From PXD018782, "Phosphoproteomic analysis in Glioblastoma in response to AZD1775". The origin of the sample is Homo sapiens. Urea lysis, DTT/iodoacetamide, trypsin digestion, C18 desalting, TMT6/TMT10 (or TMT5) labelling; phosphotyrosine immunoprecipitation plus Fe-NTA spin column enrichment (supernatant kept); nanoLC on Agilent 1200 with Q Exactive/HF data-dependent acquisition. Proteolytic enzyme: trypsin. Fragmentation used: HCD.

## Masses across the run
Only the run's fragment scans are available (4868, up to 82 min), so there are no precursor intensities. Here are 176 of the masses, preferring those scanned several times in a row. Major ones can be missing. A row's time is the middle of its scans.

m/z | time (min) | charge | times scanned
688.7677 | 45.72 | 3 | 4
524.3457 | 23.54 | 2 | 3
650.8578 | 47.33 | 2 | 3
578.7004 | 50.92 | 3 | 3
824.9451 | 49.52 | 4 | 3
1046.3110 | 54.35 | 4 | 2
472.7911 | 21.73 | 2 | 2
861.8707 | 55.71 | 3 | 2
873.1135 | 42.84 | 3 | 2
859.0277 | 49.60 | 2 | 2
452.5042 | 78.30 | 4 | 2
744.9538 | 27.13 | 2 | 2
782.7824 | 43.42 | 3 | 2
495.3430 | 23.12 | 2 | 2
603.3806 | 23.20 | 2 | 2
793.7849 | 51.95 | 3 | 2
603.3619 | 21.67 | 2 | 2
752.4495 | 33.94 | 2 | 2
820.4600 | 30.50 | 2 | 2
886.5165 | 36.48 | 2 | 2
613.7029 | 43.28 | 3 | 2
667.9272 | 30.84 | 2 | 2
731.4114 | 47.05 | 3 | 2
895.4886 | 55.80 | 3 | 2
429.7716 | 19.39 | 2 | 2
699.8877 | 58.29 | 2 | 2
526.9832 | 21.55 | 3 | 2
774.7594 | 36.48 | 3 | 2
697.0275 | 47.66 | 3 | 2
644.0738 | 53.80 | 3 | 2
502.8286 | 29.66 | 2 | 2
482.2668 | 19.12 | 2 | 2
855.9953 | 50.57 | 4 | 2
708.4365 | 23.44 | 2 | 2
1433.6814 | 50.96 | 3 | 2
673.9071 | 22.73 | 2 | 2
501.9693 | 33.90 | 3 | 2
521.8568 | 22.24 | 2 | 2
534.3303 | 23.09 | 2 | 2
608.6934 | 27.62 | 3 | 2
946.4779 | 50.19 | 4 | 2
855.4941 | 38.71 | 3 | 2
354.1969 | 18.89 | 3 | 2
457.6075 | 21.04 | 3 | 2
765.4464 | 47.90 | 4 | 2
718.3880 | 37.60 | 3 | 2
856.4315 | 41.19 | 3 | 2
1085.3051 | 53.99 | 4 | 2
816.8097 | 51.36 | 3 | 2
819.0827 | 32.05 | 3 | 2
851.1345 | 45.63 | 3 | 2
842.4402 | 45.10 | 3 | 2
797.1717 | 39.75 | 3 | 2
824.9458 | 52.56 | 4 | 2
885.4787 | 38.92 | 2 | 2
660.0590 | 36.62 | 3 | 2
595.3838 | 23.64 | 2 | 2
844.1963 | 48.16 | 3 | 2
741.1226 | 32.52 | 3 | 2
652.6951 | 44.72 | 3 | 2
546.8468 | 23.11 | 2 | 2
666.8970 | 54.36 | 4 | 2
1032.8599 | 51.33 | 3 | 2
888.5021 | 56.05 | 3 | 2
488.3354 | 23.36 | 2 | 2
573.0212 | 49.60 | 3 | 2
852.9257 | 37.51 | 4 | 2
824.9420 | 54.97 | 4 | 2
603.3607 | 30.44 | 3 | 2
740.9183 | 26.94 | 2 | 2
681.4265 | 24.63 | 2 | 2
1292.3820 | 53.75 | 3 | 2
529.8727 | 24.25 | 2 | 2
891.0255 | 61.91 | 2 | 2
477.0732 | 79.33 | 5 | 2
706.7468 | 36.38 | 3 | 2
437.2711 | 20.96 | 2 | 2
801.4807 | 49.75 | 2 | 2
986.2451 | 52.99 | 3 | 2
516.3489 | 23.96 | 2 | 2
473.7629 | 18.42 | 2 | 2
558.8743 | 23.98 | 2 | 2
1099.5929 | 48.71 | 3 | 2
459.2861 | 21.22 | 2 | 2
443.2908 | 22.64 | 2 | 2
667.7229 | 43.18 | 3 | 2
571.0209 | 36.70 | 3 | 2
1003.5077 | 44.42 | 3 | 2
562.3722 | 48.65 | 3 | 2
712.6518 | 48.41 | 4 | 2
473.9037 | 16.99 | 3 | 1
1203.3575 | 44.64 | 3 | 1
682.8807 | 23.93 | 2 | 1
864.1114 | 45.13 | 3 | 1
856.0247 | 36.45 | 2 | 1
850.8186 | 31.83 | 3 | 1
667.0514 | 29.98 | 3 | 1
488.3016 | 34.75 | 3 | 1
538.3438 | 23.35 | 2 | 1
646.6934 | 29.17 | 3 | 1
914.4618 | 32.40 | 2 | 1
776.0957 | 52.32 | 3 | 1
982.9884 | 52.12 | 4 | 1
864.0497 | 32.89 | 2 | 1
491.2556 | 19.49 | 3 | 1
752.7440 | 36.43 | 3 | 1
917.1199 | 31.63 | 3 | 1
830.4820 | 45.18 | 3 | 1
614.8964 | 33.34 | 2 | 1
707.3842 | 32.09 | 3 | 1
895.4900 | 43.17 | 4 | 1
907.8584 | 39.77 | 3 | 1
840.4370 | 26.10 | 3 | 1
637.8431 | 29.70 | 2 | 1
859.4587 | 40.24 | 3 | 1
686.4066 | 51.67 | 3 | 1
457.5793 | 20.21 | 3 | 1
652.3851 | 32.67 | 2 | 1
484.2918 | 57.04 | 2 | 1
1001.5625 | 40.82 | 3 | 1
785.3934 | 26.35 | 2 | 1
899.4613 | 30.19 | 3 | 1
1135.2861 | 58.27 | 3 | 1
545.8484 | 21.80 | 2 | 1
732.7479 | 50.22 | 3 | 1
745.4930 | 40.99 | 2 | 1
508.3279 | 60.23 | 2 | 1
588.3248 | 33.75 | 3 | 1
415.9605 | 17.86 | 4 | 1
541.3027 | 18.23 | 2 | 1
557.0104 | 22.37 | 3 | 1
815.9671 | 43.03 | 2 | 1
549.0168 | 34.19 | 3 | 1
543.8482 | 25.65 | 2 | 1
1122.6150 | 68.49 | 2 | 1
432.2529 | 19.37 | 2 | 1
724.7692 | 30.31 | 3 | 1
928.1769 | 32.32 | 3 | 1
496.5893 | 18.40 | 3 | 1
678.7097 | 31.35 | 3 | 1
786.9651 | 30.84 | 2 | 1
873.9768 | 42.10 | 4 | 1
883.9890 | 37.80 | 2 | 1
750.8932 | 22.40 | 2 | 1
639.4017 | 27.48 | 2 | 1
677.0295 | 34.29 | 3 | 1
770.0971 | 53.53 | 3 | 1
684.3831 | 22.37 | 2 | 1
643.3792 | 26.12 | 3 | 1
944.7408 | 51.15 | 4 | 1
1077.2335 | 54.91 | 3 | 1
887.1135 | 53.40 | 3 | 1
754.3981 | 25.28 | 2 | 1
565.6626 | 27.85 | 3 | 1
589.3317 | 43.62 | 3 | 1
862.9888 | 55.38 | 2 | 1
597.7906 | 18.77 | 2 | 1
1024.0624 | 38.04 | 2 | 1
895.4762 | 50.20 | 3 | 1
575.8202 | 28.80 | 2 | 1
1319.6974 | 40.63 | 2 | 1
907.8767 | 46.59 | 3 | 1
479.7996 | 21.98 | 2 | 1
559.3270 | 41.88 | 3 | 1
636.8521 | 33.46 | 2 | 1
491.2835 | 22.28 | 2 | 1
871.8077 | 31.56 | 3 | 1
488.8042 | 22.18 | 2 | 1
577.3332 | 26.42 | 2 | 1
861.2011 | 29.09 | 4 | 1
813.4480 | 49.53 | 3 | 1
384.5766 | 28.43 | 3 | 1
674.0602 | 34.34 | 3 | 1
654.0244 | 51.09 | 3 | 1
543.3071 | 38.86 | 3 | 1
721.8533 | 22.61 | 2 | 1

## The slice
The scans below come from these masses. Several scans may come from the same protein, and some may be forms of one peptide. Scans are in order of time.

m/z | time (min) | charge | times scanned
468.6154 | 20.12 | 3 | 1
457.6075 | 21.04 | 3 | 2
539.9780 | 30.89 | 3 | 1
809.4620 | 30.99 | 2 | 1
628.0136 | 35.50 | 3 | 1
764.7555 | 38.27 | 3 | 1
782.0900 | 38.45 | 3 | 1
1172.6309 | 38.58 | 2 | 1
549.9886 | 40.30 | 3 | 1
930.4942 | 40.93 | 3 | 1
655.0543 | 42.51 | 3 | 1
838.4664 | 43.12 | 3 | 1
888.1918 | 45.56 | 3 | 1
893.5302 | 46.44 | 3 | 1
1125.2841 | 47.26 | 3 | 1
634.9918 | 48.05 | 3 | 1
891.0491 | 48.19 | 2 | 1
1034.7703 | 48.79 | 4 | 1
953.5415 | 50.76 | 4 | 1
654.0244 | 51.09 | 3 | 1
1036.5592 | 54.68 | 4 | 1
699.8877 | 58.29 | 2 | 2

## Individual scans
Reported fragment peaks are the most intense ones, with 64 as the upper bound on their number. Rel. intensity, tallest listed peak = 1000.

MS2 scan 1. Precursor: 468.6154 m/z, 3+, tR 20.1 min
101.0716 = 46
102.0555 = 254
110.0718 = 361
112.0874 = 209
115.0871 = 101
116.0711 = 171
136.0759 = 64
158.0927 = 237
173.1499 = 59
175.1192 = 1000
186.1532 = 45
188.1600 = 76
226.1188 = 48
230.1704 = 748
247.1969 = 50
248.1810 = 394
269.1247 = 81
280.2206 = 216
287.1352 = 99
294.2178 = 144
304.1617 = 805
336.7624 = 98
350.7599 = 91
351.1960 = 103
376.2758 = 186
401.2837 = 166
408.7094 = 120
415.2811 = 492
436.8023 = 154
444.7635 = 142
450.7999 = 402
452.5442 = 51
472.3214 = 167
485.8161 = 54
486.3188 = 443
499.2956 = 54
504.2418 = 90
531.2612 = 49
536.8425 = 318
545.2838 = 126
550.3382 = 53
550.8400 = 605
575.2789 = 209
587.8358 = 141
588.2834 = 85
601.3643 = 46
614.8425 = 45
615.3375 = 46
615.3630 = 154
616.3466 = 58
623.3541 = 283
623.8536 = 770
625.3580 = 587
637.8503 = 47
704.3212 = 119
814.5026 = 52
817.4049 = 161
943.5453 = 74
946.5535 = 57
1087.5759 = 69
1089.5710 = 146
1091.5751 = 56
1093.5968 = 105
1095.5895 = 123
Peptide: [TMT6plex]-K[TMT6plex]LEAAEER [0.99]
Source protein: Stathmin (STMN1, P16949) (or a close relative)
Ion assignments: y1 at 175.1192 | y2 at 304.1617 | tag ion at 230.1704 | b6^2 at 550.8400 | b3^2 at 415.2811 | b5^2 at 486.3188 | b4^2 at 450.7999 | imm. E at 102.0555 | y1-17 at 158.0927 | y5 at 575.2789 | imm. R-17 at 112.0874 | y7 at 817.4049 | b7^2 at 615.3630 | b1^2 at 294.2178 | y6 at 704.3212 | y2-17 at 287.1352 | b2^2 at 350.7599 | y4 at 504.2418

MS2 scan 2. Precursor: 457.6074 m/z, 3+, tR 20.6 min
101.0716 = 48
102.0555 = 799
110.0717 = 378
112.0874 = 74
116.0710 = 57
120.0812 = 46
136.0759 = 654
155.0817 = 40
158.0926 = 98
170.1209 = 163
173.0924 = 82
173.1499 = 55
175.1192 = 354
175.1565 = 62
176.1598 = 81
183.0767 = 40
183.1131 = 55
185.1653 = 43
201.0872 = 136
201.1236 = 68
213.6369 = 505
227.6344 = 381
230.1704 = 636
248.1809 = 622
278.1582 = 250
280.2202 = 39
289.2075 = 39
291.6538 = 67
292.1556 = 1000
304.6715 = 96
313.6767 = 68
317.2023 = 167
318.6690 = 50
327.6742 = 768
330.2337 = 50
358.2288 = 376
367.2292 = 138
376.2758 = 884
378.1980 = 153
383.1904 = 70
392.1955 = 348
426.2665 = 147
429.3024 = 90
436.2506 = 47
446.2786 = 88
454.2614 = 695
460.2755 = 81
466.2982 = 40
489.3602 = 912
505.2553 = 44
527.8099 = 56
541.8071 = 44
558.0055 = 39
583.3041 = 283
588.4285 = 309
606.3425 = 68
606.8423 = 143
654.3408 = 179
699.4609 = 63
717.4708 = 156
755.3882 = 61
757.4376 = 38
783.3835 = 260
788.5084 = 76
Peptide: [TMT6plex]-SHEAEVLK[TMT6plex] [0.99]
Source protein: Stathmin (STMN1, P16949)
Ion assignments: b3^2 at 292.1556 | y2 at 489.3602 | y1 at 376.2758 | imm. E at 102.0555 | b4^2 at 327.6742 | b2 at 454.2614 | tag ion at 230.1704 | b2^2 at 227.6344 | imm. H at 110.0717 | b5^2 at 392.1955 | y3 at 588.4285 | b3 at 583.3041 | b5 at 783.3835 | b4 at 654.3408 | b1 at 317.2023 | y4 at 717.4708 | a2 at 426.2665 | internal EA at 201.0872 | internal EA-28 at 173.0924 | y5 at 788.5084 | b5-18^2 at 383.1904 | y4-18 at 699.4609 | a5 at 755.3882 | y7^2 at 527.8099 | b4-18^2 at 318.6690 | b2-18 at 436.2506 | internal EA-18 at 183.0767 | a1 at 289.2075

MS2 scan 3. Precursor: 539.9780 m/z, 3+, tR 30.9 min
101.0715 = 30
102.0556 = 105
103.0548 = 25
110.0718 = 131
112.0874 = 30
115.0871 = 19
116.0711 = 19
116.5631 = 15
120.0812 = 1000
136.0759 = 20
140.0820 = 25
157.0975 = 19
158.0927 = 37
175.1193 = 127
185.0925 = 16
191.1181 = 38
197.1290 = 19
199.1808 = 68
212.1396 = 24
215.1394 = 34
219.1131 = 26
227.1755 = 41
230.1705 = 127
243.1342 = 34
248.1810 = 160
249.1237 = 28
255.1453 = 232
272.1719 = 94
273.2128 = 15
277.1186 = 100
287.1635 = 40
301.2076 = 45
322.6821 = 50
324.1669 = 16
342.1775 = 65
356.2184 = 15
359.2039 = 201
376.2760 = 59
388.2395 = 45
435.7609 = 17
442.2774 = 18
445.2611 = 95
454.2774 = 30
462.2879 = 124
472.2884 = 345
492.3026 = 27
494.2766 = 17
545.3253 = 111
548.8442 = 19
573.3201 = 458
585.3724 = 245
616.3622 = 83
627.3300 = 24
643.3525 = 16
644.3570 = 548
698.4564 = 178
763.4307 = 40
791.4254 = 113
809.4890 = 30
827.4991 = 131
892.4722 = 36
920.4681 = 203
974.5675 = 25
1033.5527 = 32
Peptide: [TMT6plex]-ASGQAFELILSPR [0.99]
Source protein: Stathmin (STMN1, P16949)
Ion assignments: imm. F at 120.0812 | b5 at 644.3570 | b4 at 573.3201 | y4 at 472.2884 | y5 at 585.3724 | y2-17 at 255.1453 | b7 at 920.4681 | y3 at 359.2039 | y6 at 698.4564 | y7 at 827.4991 | tag ion at 230.1705 | y1 at 175.1193 | b6 at 791.4254 | a4 at 545.3253 | imm. E at 102.0556 | internal FE at 277.1186 | b3 at 445.2611 | y2 at 272.1719 | a5 at 616.3622 | internal LI-28 at 199.1808 | y3-17 at 342.1775 | b2 at 388.2395 | b1 at 301.2076 | internal LI at 227.1755 | a6 at 763.4307 | internal AF-28 at 191.1181 | y1-17 at 158.0927 | a7 at 892.4722 | internal EL at 243.1342 | internal EL-28 at 215.1394 | b8 at 1033.5527 | y4-18 at 454.2774 | imm. Q at 101.0715 | y7-18 at 809.4890 | imm. R-17 at 112.0874 | internal FE-28 at 249.1237 | internal AF at 219.1131 | y8 at 974.5675 | b5-17 at 627.3300 | internal SP-28 at 157.0975 | internal SP at 185.0925 | a1 at 273.2128 | internal ELI at 356.2184

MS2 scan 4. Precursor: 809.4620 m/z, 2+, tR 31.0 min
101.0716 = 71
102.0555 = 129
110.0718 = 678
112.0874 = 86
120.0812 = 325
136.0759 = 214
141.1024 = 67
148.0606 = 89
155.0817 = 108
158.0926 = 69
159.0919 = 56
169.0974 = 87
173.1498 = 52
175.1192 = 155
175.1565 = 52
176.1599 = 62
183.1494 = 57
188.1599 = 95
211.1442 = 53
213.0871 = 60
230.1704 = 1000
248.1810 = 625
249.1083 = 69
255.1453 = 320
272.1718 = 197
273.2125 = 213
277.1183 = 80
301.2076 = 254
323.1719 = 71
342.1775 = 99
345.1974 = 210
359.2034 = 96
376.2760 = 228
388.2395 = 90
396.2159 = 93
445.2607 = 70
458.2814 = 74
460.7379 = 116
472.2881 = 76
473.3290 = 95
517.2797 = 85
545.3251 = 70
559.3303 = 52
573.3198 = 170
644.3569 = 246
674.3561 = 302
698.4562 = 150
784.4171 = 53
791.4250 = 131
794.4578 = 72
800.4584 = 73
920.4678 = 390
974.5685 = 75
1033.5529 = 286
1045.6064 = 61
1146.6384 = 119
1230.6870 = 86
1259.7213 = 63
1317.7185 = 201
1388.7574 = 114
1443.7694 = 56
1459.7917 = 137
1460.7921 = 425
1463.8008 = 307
The same neutral mass as scan 3, at another charge and at about the same time. Shared peaks include that scan's b7, b8, y1, y2, y3, y4, y6 and y8.
Peptide: [TMT6plex]-ASGQAFELILSPR [0.99]
Source protein: Stathmin (STMN1, P16949)
Ion assignments: tag ion at 230.1704 | b7 at 920.4678 | imm. F at 120.0812 | y2-17 at 255.1453 | b8 at 1033.5529 | b1 at 301.2076 | b5 at 644.3569 | a1 at 273.2125 | y12 at 1317.7185 | y2 at 272.1718 | b4 at 573.3198 | y1 at 175.1192 | y6 at 698.4562 | b6 at 791.4250 | imm. E at 102.0555 | b9 at 1146.6384 | y3-17 at 342.1775 | y3 at 359.2034 | b2 at 388.2395 | y11 at 1230.6870 | imm. R-17 at 112.0874 | y4 at 472.2881 | y8 at 974.5685 | prec-18^2 at 800.4584 | imm. Q at 101.0716 | a4 at 545.3251 | b3 at 445.2607 | y1-17 at 158.0926 | b10 at 1259.7213 | y9 at 1045.6064

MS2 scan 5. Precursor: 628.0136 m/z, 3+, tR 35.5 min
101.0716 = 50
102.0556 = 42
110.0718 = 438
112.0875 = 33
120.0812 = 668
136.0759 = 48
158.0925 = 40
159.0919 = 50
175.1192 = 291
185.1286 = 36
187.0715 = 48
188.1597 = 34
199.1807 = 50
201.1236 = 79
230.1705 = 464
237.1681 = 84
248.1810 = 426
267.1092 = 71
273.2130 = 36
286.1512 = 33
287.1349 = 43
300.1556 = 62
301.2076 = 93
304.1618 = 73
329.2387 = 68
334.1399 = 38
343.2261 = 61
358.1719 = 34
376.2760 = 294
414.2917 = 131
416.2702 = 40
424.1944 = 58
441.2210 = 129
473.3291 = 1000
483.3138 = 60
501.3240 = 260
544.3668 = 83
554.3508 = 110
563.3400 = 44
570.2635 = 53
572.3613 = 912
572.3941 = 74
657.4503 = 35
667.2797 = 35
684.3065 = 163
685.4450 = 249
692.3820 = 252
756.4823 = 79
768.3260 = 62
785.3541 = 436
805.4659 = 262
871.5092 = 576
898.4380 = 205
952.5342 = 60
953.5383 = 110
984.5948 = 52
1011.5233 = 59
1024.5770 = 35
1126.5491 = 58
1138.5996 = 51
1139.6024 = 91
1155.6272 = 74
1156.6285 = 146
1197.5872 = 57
Peptide: [TMT6plex]-ALSAIADLLTNEHER [0.99]
Source protein: Catenin delta-1 (CTNND1, O60716)
Ion assignments: a3 at 473.3291 | b4 at 572.3613 | b7 at 871.5092 | tag ion at 230.1705 | imm. H at 110.0718 | y6 at 785.3541 | y1 at 175.1192 | b3 at 501.3240 | b5 at 685.4450 | y7 at 898.4380 | y5 at 684.3065 | b2 at 414.2917 | y3 at 441.2210 | b4-18 at 554.3508 | b1 at 301.2076 | a4 at 544.3668 | internal LS at 201.1236 | b6 at 756.4823 | y2 at 304.1618 | internal EH at 267.1092 | y6-17 at 768.3260 | internal IAD at 300.1556 | b3-18 at 483.3138 | y8 at 1011.5233 | y3-17 at 424.1944 | y9 at 1126.5491 | y10 at 1197.5872 | y4 at 570.2635 | b8 at 984.5948 | internal AD at 187.0715 | y2-17 at 287.1349 | imm. E at 102.0556 | y1-17 at 158.0925 | y5-17^2 at 334.1399 | internal AI at 185.1286 | a1 at 273.2130 | a5 at 657.4503 | y5-17 at 667.2797 | y2-18 at 286.1512 | imm. R-17 at 112.0875

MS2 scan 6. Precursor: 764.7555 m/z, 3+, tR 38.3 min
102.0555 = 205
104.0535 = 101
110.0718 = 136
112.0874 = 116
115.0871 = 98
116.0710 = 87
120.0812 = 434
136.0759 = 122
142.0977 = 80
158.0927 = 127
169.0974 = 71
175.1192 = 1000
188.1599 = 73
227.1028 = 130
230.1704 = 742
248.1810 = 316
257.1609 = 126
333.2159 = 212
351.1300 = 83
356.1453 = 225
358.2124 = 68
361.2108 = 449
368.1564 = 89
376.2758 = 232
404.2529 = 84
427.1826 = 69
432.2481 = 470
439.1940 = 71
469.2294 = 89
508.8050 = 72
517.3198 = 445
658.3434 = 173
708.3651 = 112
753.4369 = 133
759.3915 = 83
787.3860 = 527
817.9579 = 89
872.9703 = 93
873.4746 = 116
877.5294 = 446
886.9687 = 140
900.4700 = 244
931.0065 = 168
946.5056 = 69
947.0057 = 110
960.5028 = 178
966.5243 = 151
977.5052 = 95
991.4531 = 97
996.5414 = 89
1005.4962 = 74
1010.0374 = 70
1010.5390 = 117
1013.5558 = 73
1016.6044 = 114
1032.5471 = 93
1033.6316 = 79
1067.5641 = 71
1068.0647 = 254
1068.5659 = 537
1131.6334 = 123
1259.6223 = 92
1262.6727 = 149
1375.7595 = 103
Peptide: [TMT6plex]-MAPEEIIMDRPFLFVVR [0.99]
Source protein: Plasminogen activator inhibitor 1 (SERPINE1, P05121)
Ion assignments: y1 at 175.1192 | tag ion at 230.1704 | b5 at 787.3860 | b2 at 432.2481 | b1 at 361.2108 | y7 at 877.5294 | y8^2 at 517.3198 | imm. F at 120.0812 | b6 at 900.4700 | internal PEE at 356.1453 | a1 at 333.2159 | imm. E at 102.0555 | b14^2 at 960.5028 | b4 at 658.3434 | y15^2 at 931.0065 | y16^2 at 966.5243 | y10-17 at 1262.6727 | b13^2 at 886.9687 | y12^2 at 753.4369 | internal PE at 227.1028 | y1-17 at 158.0927 | y2-17 at 257.1609 | y9-17 at 1131.6334 | b15^2 iso1 at 1010.5390 | y14-18^2 at 873.4746 | imm. R-17 at 112.0874 | y8-17 at 1016.6044 | b10^2 at 708.3651 | y11-17 at 1375.7595 | imm. M at 104.0535 | b9 at 1259.6223 | y13^2 at 817.9579 | internal PEEI at 469.2294 | a2 at 404.2529 | a5 at 759.3915 | y8 at 1033.6316 | b7 at 1013.5558 | y8-17^2 at 508.8050 | internal AP at 169.0974 | b15^2 at 1010.0374 | internal APEE at 427.1826 | internal PFL at 358.2124

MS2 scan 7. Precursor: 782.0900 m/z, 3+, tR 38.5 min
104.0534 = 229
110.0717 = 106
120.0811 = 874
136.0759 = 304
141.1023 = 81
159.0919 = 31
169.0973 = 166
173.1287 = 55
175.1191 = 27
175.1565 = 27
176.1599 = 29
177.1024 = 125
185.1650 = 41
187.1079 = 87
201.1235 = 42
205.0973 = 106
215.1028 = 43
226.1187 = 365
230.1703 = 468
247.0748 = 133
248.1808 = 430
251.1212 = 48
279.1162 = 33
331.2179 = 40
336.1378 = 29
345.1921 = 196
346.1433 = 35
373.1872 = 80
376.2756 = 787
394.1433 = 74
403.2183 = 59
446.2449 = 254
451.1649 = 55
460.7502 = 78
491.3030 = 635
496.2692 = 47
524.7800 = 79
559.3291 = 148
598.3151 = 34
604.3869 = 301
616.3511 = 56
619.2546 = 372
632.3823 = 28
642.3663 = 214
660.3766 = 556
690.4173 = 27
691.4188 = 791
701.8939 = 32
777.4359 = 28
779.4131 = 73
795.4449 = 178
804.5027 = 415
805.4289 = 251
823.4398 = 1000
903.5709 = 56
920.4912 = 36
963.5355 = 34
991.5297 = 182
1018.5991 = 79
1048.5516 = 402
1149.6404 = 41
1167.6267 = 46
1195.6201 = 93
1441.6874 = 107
Peptide: [TMT6plex]-TDITYPAGFMDVISIDK[TMT6plex] [0.99]
Source protein: Small ribosomal subunit protein eS4, X isoform (RPS4X, P62701)
Ion assignments: b5 at 823.4398 | imm. F at 120.0811 | y4 at 691.4188 | y1 at 376.2756 | y2 at 491.3030 | b4 at 660.3766 | tag ion at 230.1703 | y5 at 804.5027 | b8 at 1048.5516 | internal PAGFMD at 619.2546 | internal PAG at 226.1187 | imm. Y at 136.0759 | y3 at 604.3869 | b2 at 446.2449 | b5-18 at 805.4289 | imm. M at 104.0534 | b4-18 at 642.3663 | b7 at 991.5297 | a5 at 795.4449 | internal PA at 169.0973 | b3 at 559.3291 | internal MD at 247.0748 | internal GF-28 at 177.1024 | b11 at 1441.6874 | internal GF at 205.0973 | b9 at 1195.6201 | internal DV-28 at 187.1079 | internal PA-28 at 141.1023 | internal PAGF at 373.1872 | y7 at 1018.5991 | internal FMD at 394.1433 | y6 at 903.5709 | internal GFMD at 451.1649 | internal IS-28 at 173.1287 | internal FM-28 at 251.1212 | a9 at 1167.6267 | internal DV at 215.1028 | internal IS at 201.1235 | y8 at 1149.6404 | b1 at 331.2179 | b6 at 920.4912 | internal MDV at 346.1433 | a7 at 963.5355 | internal FM at 279.1162 | internal GFM at 336.1378 | a4 at 632.3823

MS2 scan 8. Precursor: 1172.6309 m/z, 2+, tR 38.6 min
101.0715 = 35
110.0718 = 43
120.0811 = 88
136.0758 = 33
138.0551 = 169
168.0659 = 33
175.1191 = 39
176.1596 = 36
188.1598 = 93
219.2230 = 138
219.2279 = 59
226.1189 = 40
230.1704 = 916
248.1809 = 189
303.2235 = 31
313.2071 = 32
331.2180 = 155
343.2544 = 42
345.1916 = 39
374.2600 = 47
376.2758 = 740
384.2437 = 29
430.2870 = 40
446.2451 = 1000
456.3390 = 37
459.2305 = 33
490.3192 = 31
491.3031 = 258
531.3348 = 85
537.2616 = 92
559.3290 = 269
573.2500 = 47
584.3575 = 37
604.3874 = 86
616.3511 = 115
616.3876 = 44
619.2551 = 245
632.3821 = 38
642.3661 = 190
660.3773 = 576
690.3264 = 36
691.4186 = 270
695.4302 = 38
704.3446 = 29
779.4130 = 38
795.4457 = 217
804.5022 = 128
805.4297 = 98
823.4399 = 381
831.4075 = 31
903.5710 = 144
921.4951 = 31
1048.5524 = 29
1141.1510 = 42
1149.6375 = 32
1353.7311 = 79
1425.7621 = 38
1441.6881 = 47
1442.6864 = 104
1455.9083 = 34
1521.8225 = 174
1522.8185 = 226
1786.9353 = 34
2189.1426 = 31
The same neutral mass as scan 7, in a different charge state and at about the same time. The peaks in common include that scan's b11, y1, y2, y3, y4, y5, y6 and y8.
Peptide: [TMT6plex]-TDITYPAGFMDVISIDK[TMT6plex] [0.99]
Source protein: Small ribosomal subunit protein eS4, X isoform (RPS4X, P62701)
Ion assignments: b2 at 446.2451 | tag ion at 230.1704 | y1 at 376.2758 | b4 at 660.3773 | b5 at 823.4399 | y4 at 691.4186 | b3 at 559.3290 | y2 at 491.3031 | internal PAGFMD at 619.2551 | y12 iso1 at 1522.8185 | a5 at 795.4457 | b4-18 at 642.3661 | y12 at 1521.8225 | b1 at 331.2180 | y6 at 903.5710 | y5 at 804.5022 | b5-18 at 805.4297 | imm. F at 120.0811 | y3 at 604.3874 | a3 at 531.3348 | y10 at 1353.7311 | b11 at 1441.6881 | internal PAG at 226.1189 | a4 at 632.3821 | imm. Y at 136.0758 | internal MDVI at 459.2305 | y8 at 1149.6375 | a1 at 303.2235 | b8 at 1048.5524

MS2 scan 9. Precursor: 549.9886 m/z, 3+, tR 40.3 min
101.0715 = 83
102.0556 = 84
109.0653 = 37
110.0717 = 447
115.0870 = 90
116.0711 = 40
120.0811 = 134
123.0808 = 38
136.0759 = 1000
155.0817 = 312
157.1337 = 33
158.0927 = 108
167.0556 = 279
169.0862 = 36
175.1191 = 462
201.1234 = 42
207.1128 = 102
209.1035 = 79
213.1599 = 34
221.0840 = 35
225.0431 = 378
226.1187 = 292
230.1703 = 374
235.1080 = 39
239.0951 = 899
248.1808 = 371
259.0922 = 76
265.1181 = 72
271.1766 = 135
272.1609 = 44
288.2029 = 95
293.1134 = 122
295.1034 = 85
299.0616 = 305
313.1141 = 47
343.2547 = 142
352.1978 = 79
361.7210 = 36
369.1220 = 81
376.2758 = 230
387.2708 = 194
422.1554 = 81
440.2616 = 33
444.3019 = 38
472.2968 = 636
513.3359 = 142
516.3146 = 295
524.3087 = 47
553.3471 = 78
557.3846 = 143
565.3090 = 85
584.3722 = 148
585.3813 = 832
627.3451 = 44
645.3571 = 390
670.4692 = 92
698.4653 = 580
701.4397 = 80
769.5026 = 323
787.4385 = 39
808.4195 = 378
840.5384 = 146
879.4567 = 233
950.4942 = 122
Peptide: [TMT6plex]-LELLAAYEEVIR [0.99]
Source protein: Drebrin (DBN1, Q16643)
Ion assignments: imm. Y at 136.0759 | b3 at 585.3813 | b2 at 472.2968 | b4 at 698.4653 | y1 at 175.1191 | y5 at 645.3571 | y6 at 808.4195 | tag ion at 230.1703 | b5 at 769.5026 | y4 at 516.3146 | y7 at 879.4567 | y3 at 387.2708 | b6 at 840.5384 | a3 at 557.3846 | b1 at 343.2547 | y2-17 at 271.1766 | y8 at 950.4942 | internal YE at 293.1134 | y1-17 at 158.0927 | internal AY-28 at 207.1128 | y2 at 288.2029 | a4 at 670.4692 | imm. E at 102.0556 | internal YEE at 422.1554 | internal EE at 259.0922 | internal YE-28 at 265.1181 | y5-18 at 627.3451 | internal AY at 235.1080 | a2 at 444.3019 | internal VI at 213.1599

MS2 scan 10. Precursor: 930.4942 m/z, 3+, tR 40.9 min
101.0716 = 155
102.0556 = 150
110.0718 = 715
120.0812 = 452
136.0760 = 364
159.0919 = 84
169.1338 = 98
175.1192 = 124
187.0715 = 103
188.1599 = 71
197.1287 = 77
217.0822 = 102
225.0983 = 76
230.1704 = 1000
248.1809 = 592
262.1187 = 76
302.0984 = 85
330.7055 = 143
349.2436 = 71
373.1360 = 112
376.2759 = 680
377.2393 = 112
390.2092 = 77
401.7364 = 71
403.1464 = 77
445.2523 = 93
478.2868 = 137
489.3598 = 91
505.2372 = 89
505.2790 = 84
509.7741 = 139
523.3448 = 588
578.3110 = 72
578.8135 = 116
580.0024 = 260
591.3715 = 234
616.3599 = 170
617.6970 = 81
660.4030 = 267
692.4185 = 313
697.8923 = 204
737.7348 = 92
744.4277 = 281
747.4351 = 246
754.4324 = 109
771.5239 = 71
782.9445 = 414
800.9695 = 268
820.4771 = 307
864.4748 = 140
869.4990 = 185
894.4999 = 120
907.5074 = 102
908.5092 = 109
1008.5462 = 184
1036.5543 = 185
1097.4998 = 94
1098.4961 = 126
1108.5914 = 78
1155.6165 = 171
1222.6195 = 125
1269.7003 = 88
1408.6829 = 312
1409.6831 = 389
Peptide: [TMT6plex]-FTLTQSEADADILFNFSHFK[TMT6plex] [0.99]
Source protein: Tubulin--tyrosine ligase-like protein 12 (TTLL12, Q14166)
Ion assignments: tag ion at 230.1704 | imm. H at 110.0718 | y1 at 376.2759 | y2 at 523.3448 | imm. F at 120.0812 | b11 iso1 at 1409.6831 | b4 at 692.4185 | b11 at 1408.6829 | b5 at 820.4771 | y3 at 660.4030 | y4 at 747.4351 | b3 at 591.3715 | b7 at 1036.5543 | y6 at 1008.5462 | y7 at 1155.6165 | imm. Q at 101.0716 | imm. E at 102.0556 | y3^2 at 330.7055 | b2 at 478.2868 | b9 at 1222.6195 | y5 at 894.4999 | b1 at 377.2393 | internal ADAD at 373.1360 | b6 iso1 at 908.5092 | internal AD at 187.0715 | b6 at 907.5074 | internal SE at 217.0822 | internal DAD at 302.0984 | internal SEAD at 403.1464 | internal FN at 262.1187 | internal SH at 225.0983 | y7^2 at 578.3110 | a1 at 349.2436

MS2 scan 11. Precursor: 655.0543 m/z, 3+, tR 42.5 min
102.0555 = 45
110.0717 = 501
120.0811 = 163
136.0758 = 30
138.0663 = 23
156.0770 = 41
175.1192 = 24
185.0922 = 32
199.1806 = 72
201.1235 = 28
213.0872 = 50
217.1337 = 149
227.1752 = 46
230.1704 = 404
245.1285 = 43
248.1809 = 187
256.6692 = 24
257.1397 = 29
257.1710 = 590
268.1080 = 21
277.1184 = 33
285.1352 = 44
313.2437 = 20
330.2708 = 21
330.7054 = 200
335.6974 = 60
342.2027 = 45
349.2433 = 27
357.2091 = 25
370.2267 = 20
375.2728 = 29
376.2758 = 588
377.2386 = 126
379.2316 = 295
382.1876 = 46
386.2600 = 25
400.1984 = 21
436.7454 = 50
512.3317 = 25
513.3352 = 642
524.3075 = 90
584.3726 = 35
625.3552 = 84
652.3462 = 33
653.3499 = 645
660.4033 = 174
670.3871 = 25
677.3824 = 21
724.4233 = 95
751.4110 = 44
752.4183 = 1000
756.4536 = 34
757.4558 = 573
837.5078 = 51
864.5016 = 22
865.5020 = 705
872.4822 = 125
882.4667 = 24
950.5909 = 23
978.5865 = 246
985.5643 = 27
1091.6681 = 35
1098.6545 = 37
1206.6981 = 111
Peptide: [TMT6plex]-FFEVILIDPFHK[TMT6plex] [0.99]
Source protein: Large ribosomal subunit protein eL15 (RPL15, P61313)
Ion assignments: b4 at 752.4183 | b5 at 865.5020 | b3 at 653.3499 | y2 at 513.3352 | y2^2 at 257.1710 | y1 at 376.2758 | y4 at 757.4558 | imm. H at 110.0717 | tag ion at 230.1704 | y4^2 at 379.2316 | b6 at 978.5865 | y3^2 at 330.7054 | y3 at 660.4033 | imm. F at 120.0811 | internal PF-28 at 217.1337 | b1 at 377.2386 | y5 at 872.4822 | b8 at 1206.6981 | a4 at 724.4233 | b2 at 524.3075 | a3 at 625.3552 | internal IL-28 at 199.1806 | a5 at 837.5078 | y5^2 at 436.7454 | internal DP at 213.0872 | internal IL at 227.1752 | internal PFH at 382.1876 | internal EVI at 342.2027 | imm. E at 102.0555 | internal FH at 285.1352 | internal PF at 245.1285 | y7 at 1098.6545 | b7 at 1091.6681 | internal FE at 277.1184 | internal DP-28 at 185.0922 | internal FH-28 at 257.1397 | y6 at 985.5643 | a1 at 349.2433 | a6 at 950.5909

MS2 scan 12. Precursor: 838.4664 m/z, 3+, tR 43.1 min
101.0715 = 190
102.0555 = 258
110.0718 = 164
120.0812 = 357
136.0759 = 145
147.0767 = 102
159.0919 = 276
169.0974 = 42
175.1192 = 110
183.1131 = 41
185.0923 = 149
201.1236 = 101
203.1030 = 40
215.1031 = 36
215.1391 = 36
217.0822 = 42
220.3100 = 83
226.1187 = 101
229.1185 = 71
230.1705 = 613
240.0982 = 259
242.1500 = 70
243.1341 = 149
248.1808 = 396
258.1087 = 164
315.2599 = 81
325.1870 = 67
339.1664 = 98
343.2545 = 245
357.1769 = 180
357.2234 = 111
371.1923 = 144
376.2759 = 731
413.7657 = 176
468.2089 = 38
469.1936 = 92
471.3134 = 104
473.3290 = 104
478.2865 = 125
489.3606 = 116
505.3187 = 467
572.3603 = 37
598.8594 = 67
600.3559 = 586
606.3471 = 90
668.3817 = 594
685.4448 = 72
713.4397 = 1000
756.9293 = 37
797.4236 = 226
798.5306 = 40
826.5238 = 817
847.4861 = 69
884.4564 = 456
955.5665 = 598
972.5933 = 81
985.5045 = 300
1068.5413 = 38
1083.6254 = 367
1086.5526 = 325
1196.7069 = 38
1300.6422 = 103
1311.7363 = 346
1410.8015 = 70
Peptide: [TMT6plex]-ILGEALEQLQTELLENTTIR [0.35]; alternatively [TMT6plex]-ILGEAELQLQTELLENTTIR [0.20]; alternatively something unlisted [0.45]
The order of two neighbouring residues is in doubt.
Ion assignments under the best match: b5 at 713.4397 | b6 at 826.5238 | tag ion at 230.1705 | b7 at 955.5665 | b8 at 1083.6254 | internal GEA-18 at 240.0982 | imm. E at 102.0555 | b1 at 343.2545 | imm. Q at 101.0715 | internal LEN at 357.1769 | internal GEA at 258.1087 | internal LEQ at 371.1923 | y1 at 175.1192 | internal LEN-18 at 339.1664 | a1 at 315.2599 | a5 at 685.4448 | a6 at 798.5306 | b9 at 1196.7069

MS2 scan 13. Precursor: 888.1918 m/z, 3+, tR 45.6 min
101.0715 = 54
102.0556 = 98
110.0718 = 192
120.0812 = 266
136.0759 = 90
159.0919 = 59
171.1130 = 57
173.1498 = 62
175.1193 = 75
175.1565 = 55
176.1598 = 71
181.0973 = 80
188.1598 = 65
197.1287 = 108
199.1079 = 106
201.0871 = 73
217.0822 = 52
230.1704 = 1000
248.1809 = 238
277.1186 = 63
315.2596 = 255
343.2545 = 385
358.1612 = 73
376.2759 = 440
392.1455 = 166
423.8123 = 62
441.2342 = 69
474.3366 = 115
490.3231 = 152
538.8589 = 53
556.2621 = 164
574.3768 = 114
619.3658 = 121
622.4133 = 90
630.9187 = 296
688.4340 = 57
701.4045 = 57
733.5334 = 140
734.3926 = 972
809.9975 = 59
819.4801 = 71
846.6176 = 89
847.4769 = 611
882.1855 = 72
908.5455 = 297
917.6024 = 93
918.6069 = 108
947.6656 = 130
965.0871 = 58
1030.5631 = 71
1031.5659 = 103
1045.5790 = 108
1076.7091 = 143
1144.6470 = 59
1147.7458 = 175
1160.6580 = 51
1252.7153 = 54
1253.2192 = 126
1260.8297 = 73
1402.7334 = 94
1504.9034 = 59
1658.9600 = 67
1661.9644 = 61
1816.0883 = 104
Peptide: [TMT6plex]-IFEDIPTLEDLAETLK[TMT6plex]K[TMT6plex] [0.99]
Source protein: Gamma-interferon-inducible protein 16 (IFI16, Q16666)
Ion assignments: tag ion at 230.1704 | b4 at 734.3926 | b5 at 847.4769 | y1 at 376.2759 | b1 at 343.2545 | y12^2 at 908.5455 | y7^2 at 630.9187 | imm. F at 120.0812 | a1 at 315.2596 | y6 at 1147.7458 | internal FED at 392.1455 | internal PTLED at 556.2621 | b2 at 490.3231 | y5 at 1076.7091 | y2 at 733.5334 | y4 at 947.6656 | b3 at 619.3658 | y4^2 at 474.3366 | y6^2 at 574.3768 | b7 at 1045.5790 | internal PT at 199.1079 | y12 at 1816.0883 | imm. E at 102.0556 | b10 at 1402.7334 | y3 at 846.6176 | internal PT-18 at 181.0973 | internal EDI at 358.1612 | y7 at 1260.8297 | internal AE at 201.0871 | prec-18^3 at 882.1855 | a5 at 819.4801 | internal PTLE at 441.2342 | internal FE at 277.1186 | y3^2 at 423.8123 | y9 at 1504.9034 | y13^2 at 965.0871 | y8^2 at 688.4340 | internal PT-28 at 171.1130 | y5^2 at 538.8589 | y16^2 at 1160.6580

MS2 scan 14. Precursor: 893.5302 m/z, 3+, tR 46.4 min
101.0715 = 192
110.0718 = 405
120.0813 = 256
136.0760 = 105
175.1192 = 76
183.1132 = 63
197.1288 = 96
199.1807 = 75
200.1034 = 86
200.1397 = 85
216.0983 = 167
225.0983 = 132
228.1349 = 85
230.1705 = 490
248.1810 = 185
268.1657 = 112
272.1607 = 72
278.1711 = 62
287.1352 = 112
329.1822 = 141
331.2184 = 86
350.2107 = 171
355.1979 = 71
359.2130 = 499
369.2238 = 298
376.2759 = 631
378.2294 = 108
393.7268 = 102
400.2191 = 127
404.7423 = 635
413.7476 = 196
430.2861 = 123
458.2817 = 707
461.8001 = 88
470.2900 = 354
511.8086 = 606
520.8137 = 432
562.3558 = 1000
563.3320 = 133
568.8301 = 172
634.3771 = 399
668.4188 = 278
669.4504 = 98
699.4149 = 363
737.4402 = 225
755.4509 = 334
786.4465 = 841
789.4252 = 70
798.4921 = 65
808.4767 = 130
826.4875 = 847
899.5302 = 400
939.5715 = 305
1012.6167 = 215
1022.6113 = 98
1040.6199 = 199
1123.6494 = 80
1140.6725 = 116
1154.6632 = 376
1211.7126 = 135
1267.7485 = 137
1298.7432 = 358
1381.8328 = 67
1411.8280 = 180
Peptide: [TMT6plex]-EVPLSALTNILSAQLISHWK[TMT6plex] [0.99]
Source protein: Plasminogen activator inhibitor 1 (SERPINE1, P05121)
Ion assignments: y2 at 562.3558 | b6 at 826.4875 | y4 at 786.4465 | b2 at 458.2817 | y1 at 376.2759 | b1 at 359.2130 | tag ion at 230.1705 | imm. H at 110.0718 | y5 at 899.5302 | b9 at 1154.6632 | y3 at 699.4149 | y9 at 1298.7432 | b5 at 755.4509 | b7 at 939.5715 | b4 at 668.4188 | b5-18 at 737.4402 | y6 at 1012.6167 | b8 at 1040.6199 | imm. Q at 101.0715 | y10 at 1411.8280 | y3^2 at 350.2107 | internal TN at 216.0983 | internal LTN at 329.1822 | b10 at 1267.7485 | y8 at 1211.7126 | internal SH at 225.0983 | b6-18 at 808.4767 | internal ALTN at 400.2191 | a2 at 430.2861 | y7 at 1140.6725 | internal SAQ at 287.1352 | y4^2 at 393.7268 | b8-18 at 1022.6113 | internal VP at 197.1288 | a1 at 331.2184 | internal AQ at 200.1034 | internal NI-28 at 200.1397 | internal NI at 228.1349 | y7-17 at 1123.6494 | internal LSA at 272.1607 | a6 at 798.4921

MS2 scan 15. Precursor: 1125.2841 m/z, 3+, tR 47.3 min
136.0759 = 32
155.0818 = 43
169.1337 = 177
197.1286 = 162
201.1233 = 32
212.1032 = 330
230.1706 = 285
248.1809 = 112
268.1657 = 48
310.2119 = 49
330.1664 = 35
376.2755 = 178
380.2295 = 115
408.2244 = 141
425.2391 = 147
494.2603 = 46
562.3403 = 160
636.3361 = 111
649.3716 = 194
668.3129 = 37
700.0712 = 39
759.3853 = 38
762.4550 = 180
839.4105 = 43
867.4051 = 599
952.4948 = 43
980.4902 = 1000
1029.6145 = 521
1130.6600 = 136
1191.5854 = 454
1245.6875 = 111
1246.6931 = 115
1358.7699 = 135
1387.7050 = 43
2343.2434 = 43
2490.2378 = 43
Peptide: [TMT6plex]-FMC[Carbamidomethyl]AQLPNPVLDSISIIDTPGILSGEK[TMT6plex] [0.99]
Source protein: EH domain-containing protein 1 (EHD1, Q9H4M9)
Ion assignments: b6 at 980.4902 | b5 at 867.4051 | y8 at 1029.6145 | b8 at 1191.5854 | internal PN at 212.1032 | tag ion at 230.1706 | y4 at 649.3716 | y5 at 762.4550 | y1 at 376.2755 | internal PV-28 at 169.1337 | internal PV at 197.1286 | y3 at 562.3403 | internal PVLD at 425.2391 | internal PNPV at 408.2244 | y9 at 1130.6600 | y11 at 1358.7699 | y10 iso1 at 1246.6931 | internal PNPVLD at 636.3361 | y10 at 1245.6875 | internal PVL at 310.2119 | internal PGI at 268.1657 | internal PG at 155.0818 | b10 at 1387.7050 | a6 at 952.4948 | a5 at 839.4105 | b3 at 668.3129 | internal IDT at 330.1664 | internal SI at 201.1233

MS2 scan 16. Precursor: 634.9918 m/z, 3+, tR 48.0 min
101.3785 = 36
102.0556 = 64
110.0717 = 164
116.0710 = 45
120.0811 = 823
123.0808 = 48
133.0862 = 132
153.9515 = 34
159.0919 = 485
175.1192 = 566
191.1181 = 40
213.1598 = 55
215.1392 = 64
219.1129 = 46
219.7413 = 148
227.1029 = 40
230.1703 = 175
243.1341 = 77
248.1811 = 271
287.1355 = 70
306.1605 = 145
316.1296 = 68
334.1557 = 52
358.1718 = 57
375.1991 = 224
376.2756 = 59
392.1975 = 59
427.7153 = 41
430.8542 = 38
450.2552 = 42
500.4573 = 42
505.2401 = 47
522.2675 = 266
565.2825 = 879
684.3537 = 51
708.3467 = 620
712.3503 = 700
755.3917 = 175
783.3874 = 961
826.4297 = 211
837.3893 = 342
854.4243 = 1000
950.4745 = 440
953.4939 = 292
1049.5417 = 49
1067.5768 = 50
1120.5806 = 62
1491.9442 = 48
Peptide: [TMT6plex]-GYDFAAVLEWFAER [0.99]
Source protein: EH domain-containing protein 1 (EHD1, Q9H4M9) (or a close relative)
Ion assignments: b6 at 854.4243 | b5 at 783.3874 | b3 at 565.2825 | imm. F at 120.0811 | b4 at 712.3503 | y5 at 708.3467 | y1 at 175.1192 | imm. W at 159.0919 | y7 at 950.4745 | y6 at 837.3893 | b7 at 953.4939 | y4 at 522.2675 | y3 at 375.1991 | a6 at 826.4297 | a5 at 755.3917 | tag ion at 230.1703 | internal WF-28 at 306.1605 | internal LE at 243.1341 | y2-17 at 287.1355 | internal EW at 316.1296 | imm. E at 102.0556 | internal LE-28 at 215.1392 | y9 at 1120.5806 | y3-17 at 358.1718 | internal VL at 213.1598 | internal WF at 334.1557 | a4 at 684.3537 | y8 at 1049.5417 | y4-17 at 505.2401 | internal FA at 219.1129 | b2 at 450.2552 | internal FA-28 at 191.1181

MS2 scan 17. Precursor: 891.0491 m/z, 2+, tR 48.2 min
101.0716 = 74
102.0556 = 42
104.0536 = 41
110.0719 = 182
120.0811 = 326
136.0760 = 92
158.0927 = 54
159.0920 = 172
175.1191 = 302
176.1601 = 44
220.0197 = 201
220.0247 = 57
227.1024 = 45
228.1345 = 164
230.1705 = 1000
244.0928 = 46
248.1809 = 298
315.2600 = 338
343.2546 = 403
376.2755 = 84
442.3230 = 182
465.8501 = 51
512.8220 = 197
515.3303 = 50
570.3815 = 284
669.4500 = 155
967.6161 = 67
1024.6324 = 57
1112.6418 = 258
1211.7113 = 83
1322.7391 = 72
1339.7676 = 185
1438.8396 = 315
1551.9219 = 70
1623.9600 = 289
Peptide: [TMT6plex]-IVQVALNGLENILR [0.99]
Source protein: Importin subunit alpha-7 (KPNA6, O60684) (or a close relative)
Ion assignments: tag ion at 230.1705 | b1 at 343.2546 | a1 at 315.2600 | y13 at 1438.8396 | y1 at 175.1191 | b3 at 570.3815 | y10 at 1112.6418 | y12 at 1339.7676 | b2 at 442.3230 | internal VQ at 228.1345 | b4 at 669.4500 | y11 at 1211.7113 | imm. Q at 101.0716 | y12-17 at 1322.7391 | b7 at 967.6161 | b8 at 1024.6324 | y1-17 at 158.0927 | y4 at 515.3303 | internal EN at 244.0928 | imm. E at 102.0556

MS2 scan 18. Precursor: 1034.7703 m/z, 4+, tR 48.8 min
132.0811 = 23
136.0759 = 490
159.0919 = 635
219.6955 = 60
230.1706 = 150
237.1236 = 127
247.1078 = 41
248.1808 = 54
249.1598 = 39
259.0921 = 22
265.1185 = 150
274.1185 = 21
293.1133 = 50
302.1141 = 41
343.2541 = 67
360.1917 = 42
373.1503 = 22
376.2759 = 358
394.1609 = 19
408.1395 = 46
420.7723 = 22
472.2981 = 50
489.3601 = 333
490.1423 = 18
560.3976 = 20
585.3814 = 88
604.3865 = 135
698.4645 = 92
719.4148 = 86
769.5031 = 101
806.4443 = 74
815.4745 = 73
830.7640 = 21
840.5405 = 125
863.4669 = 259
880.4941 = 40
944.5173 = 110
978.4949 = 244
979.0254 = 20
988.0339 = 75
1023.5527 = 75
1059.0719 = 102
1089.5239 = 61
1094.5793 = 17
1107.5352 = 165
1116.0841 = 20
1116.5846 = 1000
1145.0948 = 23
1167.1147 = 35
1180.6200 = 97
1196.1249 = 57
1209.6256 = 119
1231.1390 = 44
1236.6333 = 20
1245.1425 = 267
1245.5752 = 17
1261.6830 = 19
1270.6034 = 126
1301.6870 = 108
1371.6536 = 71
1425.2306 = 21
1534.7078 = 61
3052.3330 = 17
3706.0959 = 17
Relative to scan 9, this peptide measures about 2488.11 Da heavier. Shared peaks include that scan's b1, b2, b3, b4, b5 and b6.
Peptide: [TMT6plex]-LELLAAYEEVIREESAADWALYTYEDGSDDLK[TMT6plex] [0.99]
Source protein: Drebrin (DBN1, Q16643)
Ion assignments: b18^2 at 1116.5846 | imm. W at 159.0919 | imm. Y at 136.0759 | y1 at 376.2759 | y2 at 489.3601 | b20^2 at 1245.1425 | y6 at 863.4669 | y7 at 978.4949 | y8 at 1107.5352 | internal YT at 265.1185 | tag ion at 230.1706 | y3 at 604.3865 | internal YT-28 at 237.1236 | y9 at 1270.6034 | b6 at 840.5405 | b19^2 at 1209.6256 | b14^2 at 944.5173 | b21^2 at 1301.6870 | b17^2 at 1059.0719 | b5 at 769.5031 | b4 at 698.4645 | b3 at 585.3814 | y4 at 719.4148 | b16^2 at 1023.5527 | b15^2 at 988.0339 | y5 at 806.4443 | b12^2 at 815.4745 | y10 at 1371.6536 | b1 at 343.2541 | y8-18 at 1089.5239 | y11 at 1534.7078 | internal YE at 293.1133 | b2 at 472.2981 | internal YED at 408.1395 | internal DW at 302.1141 | internal YT-18 at 247.1078 | internal ADW at 373.1503 | internal EE at 259.0921 | b23-17^2 at 1425.2306 | internal DW-28 at 274.1185 | b20-17^2 at 1236.6333 | b15-18^2 at 979.0254 | internal TYE at 394.1609 | b9 at 1261.6830

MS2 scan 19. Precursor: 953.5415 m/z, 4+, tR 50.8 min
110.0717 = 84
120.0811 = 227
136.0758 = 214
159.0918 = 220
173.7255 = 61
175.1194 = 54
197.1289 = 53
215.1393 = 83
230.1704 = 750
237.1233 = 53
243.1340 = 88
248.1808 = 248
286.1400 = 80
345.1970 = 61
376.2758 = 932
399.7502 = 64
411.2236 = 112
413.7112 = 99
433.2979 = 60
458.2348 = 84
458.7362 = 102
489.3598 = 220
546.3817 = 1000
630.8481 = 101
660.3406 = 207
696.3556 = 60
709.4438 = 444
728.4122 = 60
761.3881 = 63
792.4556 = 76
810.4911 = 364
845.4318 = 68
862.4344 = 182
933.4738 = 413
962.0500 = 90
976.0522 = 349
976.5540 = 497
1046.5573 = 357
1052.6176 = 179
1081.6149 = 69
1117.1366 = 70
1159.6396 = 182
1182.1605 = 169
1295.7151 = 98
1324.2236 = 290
Peptide: [TMT6plex]-DVTDTTALITWFK[TMT6plex]PLAEIDGIELTYGIK[TMT6plex] [0.99]
Source protein: Tenascin (TNC, P24821)
Ion assignments: y3 at 546.3817 | y1 at 376.2758 | tag ion at 230.1704 | b13^2 iso1 at 976.5540 | y4 at 709.4438 | b7 at 933.4738 | y5 at 810.4911 | b8 at 1046.5573 | b13^2 at 976.0522 | imm. F at 120.0811 | imm. W at 159.0918 | y2 at 489.3598 | imm. Y at 136.0758 | b4 at 660.3406 | b6 at 862.4344 | b9 at 1159.6396 | y7 at 1052.6176 | internal PLAE at 411.2236 | internal EI at 243.1340 | internal IT at 215.1393 | internal IDG at 286.1400 | internal TWFK[TMT6plex] at 792.4556 | b5 at 761.3881 | b1 at 345.1970 | internal IT-18 at 197.1289

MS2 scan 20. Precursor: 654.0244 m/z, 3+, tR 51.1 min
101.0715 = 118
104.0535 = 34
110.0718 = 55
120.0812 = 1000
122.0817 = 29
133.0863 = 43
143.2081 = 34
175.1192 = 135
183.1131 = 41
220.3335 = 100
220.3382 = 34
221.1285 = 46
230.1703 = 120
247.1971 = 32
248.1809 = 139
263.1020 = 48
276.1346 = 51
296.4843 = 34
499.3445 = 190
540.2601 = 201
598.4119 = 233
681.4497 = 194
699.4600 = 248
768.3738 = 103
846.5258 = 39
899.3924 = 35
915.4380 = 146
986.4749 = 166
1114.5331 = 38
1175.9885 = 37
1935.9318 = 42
Peptide: [TMT6plex]-LGVVTFQAFIDFMSR [0.99]
Source protein: Alpha-actinin-1 (ACTN1, P12814)
Ion assignments: imm. F at 120.0812 | b5 at 699.4600 | b4 at 598.4119 | y4 at 540.2601 | b5-18 at 681.4497 | b3 at 499.3445 | y8 at 986.4749 | y7 at 915.4380 | y1 at 175.1192 | tag ion at 230.1703 | imm. Q at 101.0715 | y6 at 768.3738 | internal FQ at 276.1346 | internal DF at 263.1020 | b6 at 846.5258 | y9 at 1114.5331 | imm. M at 104.0535

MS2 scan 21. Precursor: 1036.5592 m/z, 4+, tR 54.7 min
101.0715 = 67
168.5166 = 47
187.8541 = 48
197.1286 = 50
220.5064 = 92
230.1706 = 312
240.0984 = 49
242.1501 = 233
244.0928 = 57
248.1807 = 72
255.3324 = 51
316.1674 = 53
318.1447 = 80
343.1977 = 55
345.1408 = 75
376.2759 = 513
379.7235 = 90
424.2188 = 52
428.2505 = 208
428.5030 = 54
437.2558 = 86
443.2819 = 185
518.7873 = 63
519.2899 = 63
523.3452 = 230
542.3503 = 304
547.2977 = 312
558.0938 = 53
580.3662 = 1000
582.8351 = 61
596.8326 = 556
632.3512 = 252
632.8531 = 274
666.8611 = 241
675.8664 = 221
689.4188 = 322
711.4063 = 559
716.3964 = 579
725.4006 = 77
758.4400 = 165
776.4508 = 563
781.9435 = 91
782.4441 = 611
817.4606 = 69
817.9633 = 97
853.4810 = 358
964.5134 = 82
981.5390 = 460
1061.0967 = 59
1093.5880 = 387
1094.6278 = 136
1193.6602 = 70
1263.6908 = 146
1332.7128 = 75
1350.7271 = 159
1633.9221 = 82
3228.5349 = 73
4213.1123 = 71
Peptide: [TMT6plex]-NVVFSPYGVASVLAMLQLTTGGETQQQIQAAMGFK[TMT6plex] [0.99]
Source protein: Plasminogen activator inhibitor 1 (SERPINE1, P05121)
Ion assignments: y3 at 580.3662 | y5 at 782.4441 | b5 at 776.4508 | y4 at 711.4063 | y1 at 376.2759 | y7 at 981.5390 | b8 at 1093.5880 | y6 at 853.4810 | b4 at 689.4188 | tag ion at 230.1706 | b3 at 542.3503 | internal LQ at 242.1501 | y2 at 523.3452 | b2 at 443.2819 | b5-18 at 758.4400 | b11 at 1350.7271 | b10 at 1263.6908 | y8 at 1094.6278 | b14 at 1633.9221 | y7-17 at 964.5134 | internal PYG at 318.1447 | b11-18 at 1332.7128 | internal TGGE at 345.1408 | imm. Q at 101.0715 | internal GGE at 244.0928 | internal QLT at 343.1977 | internal LAM at 316.1674

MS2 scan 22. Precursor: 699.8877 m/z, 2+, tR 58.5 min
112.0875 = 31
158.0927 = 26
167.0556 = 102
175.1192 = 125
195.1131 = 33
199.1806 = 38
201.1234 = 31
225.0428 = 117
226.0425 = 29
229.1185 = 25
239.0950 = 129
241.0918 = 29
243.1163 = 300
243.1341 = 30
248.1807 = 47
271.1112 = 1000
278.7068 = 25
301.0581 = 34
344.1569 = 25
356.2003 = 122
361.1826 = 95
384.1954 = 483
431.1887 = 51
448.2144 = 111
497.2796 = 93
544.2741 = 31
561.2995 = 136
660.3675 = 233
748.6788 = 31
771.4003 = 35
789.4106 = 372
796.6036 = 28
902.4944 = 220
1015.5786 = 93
Peptide: not identified

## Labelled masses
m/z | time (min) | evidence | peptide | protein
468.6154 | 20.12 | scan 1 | [TMT6plex]-K[TMT6plex]LEAAEER | STMN1 (or a close relative)
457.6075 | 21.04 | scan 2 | [TMT6plex]-SHEAEVLK[TMT6plex] | STMN1
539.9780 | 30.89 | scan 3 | [TMT6plex]-ASGQAFELILSPR | STMN1
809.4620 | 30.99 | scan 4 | [TMT6plex]-ASGQAFELILSPR | STMN1
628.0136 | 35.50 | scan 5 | [TMT6plex]-ALSAIADLLTNEHER | CTNND1
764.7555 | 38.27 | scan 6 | [TMT6plex]-MAPEEIIMDRPFLFVVR | SERPINE1
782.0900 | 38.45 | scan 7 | [TMT6plex]-TDITYPAGFMDVISIDK[TMT6plex] | RPS4X
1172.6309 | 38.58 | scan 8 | [TMT6plex]-TDITYPAGFMDVISIDK[TMT6plex] | RPS4X
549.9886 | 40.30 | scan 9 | [TMT6plex]-LELLAAYEEVIR | DBN1
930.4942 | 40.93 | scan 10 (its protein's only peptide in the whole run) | [TMT6plex]-FTLTQSEADADILFNFSHFK[TMT6plex] | TTLL12 (rests on one peptide)
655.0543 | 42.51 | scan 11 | [TMT6plex]-FFEVILIDPFHK[TMT6plex] | RPL15
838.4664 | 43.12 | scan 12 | [TMT6plex]-ILGEALEQLQTELLENTTIR (only a guess) | -
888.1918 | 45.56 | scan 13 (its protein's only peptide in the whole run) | [TMT6plex]-IFEDIPTLEDLAETLK[TMT6plex]K[TMT6plex] | IFI16 (rests on one peptide)
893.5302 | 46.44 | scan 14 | [TMT6plex]-EVPLSALTNILSAQLISHWK[TMT6plex] | SERPINE1
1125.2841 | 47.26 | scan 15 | [TMT6plex]-FMC[Carbamidomethyl]AQLPNPVLDSISIIDTPGILSGEK[TMT6plex] | EHD1
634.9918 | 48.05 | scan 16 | [TMT6plex]-GYDFAAVLEWFAER | EHD1 (or a close relative)
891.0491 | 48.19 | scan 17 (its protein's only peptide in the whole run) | [TMT6plex]-IVQVALNGLENILR | KPNA6 (or a close relative) (rests on one peptide)
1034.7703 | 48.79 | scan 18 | [TMT6plex]-LELLAAYEEVIREESAADWALYTYEDGSDDLK[TMT6plex] | DBN1
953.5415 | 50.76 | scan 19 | [TMT6plex]-DVTDTTALITWFK[TMT6plex]PLAEIDGIELTYGIK[TMT6plex] | TNC
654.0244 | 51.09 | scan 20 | [TMT6plex]-LGVVTFQAFIDFMSR | ACTN1
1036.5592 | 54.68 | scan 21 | [TMT6plex]-NVVFSPYGVASVLAMLQLTTGGETQQQIQAAMGFK[TMT6plex] | SERPINE1
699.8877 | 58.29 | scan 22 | no label | -

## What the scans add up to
- Scans 1, 2, 3 and 4: 3 peptides of Stathmin (STMN1, P16949). These scans cover residues 15-27, 53-60 and 63-70 of its 149 residues. 1 of the peptides could also come from a close relative.
- Scans 6, 14 and 21: 3 peptides of Plasminogen activator inhibitor 1 (SERPINE1, P05121). These scans cover residues 54-88, 267-286 and 370-386 of its 402 residues.
- Scans 9 and 18: 2 peptides of Drebrin (DBN1, Q16643). These scans cover residues 11-42 of its 649 residues.
- Scans 15 and 16: 2 peptides of EH domain-containing protein 1 (EHD1, Q9H4M9). These scans cover residues 136-162 and 168-181 of its 534 residues. 1 of the peptides could also come from a close relative.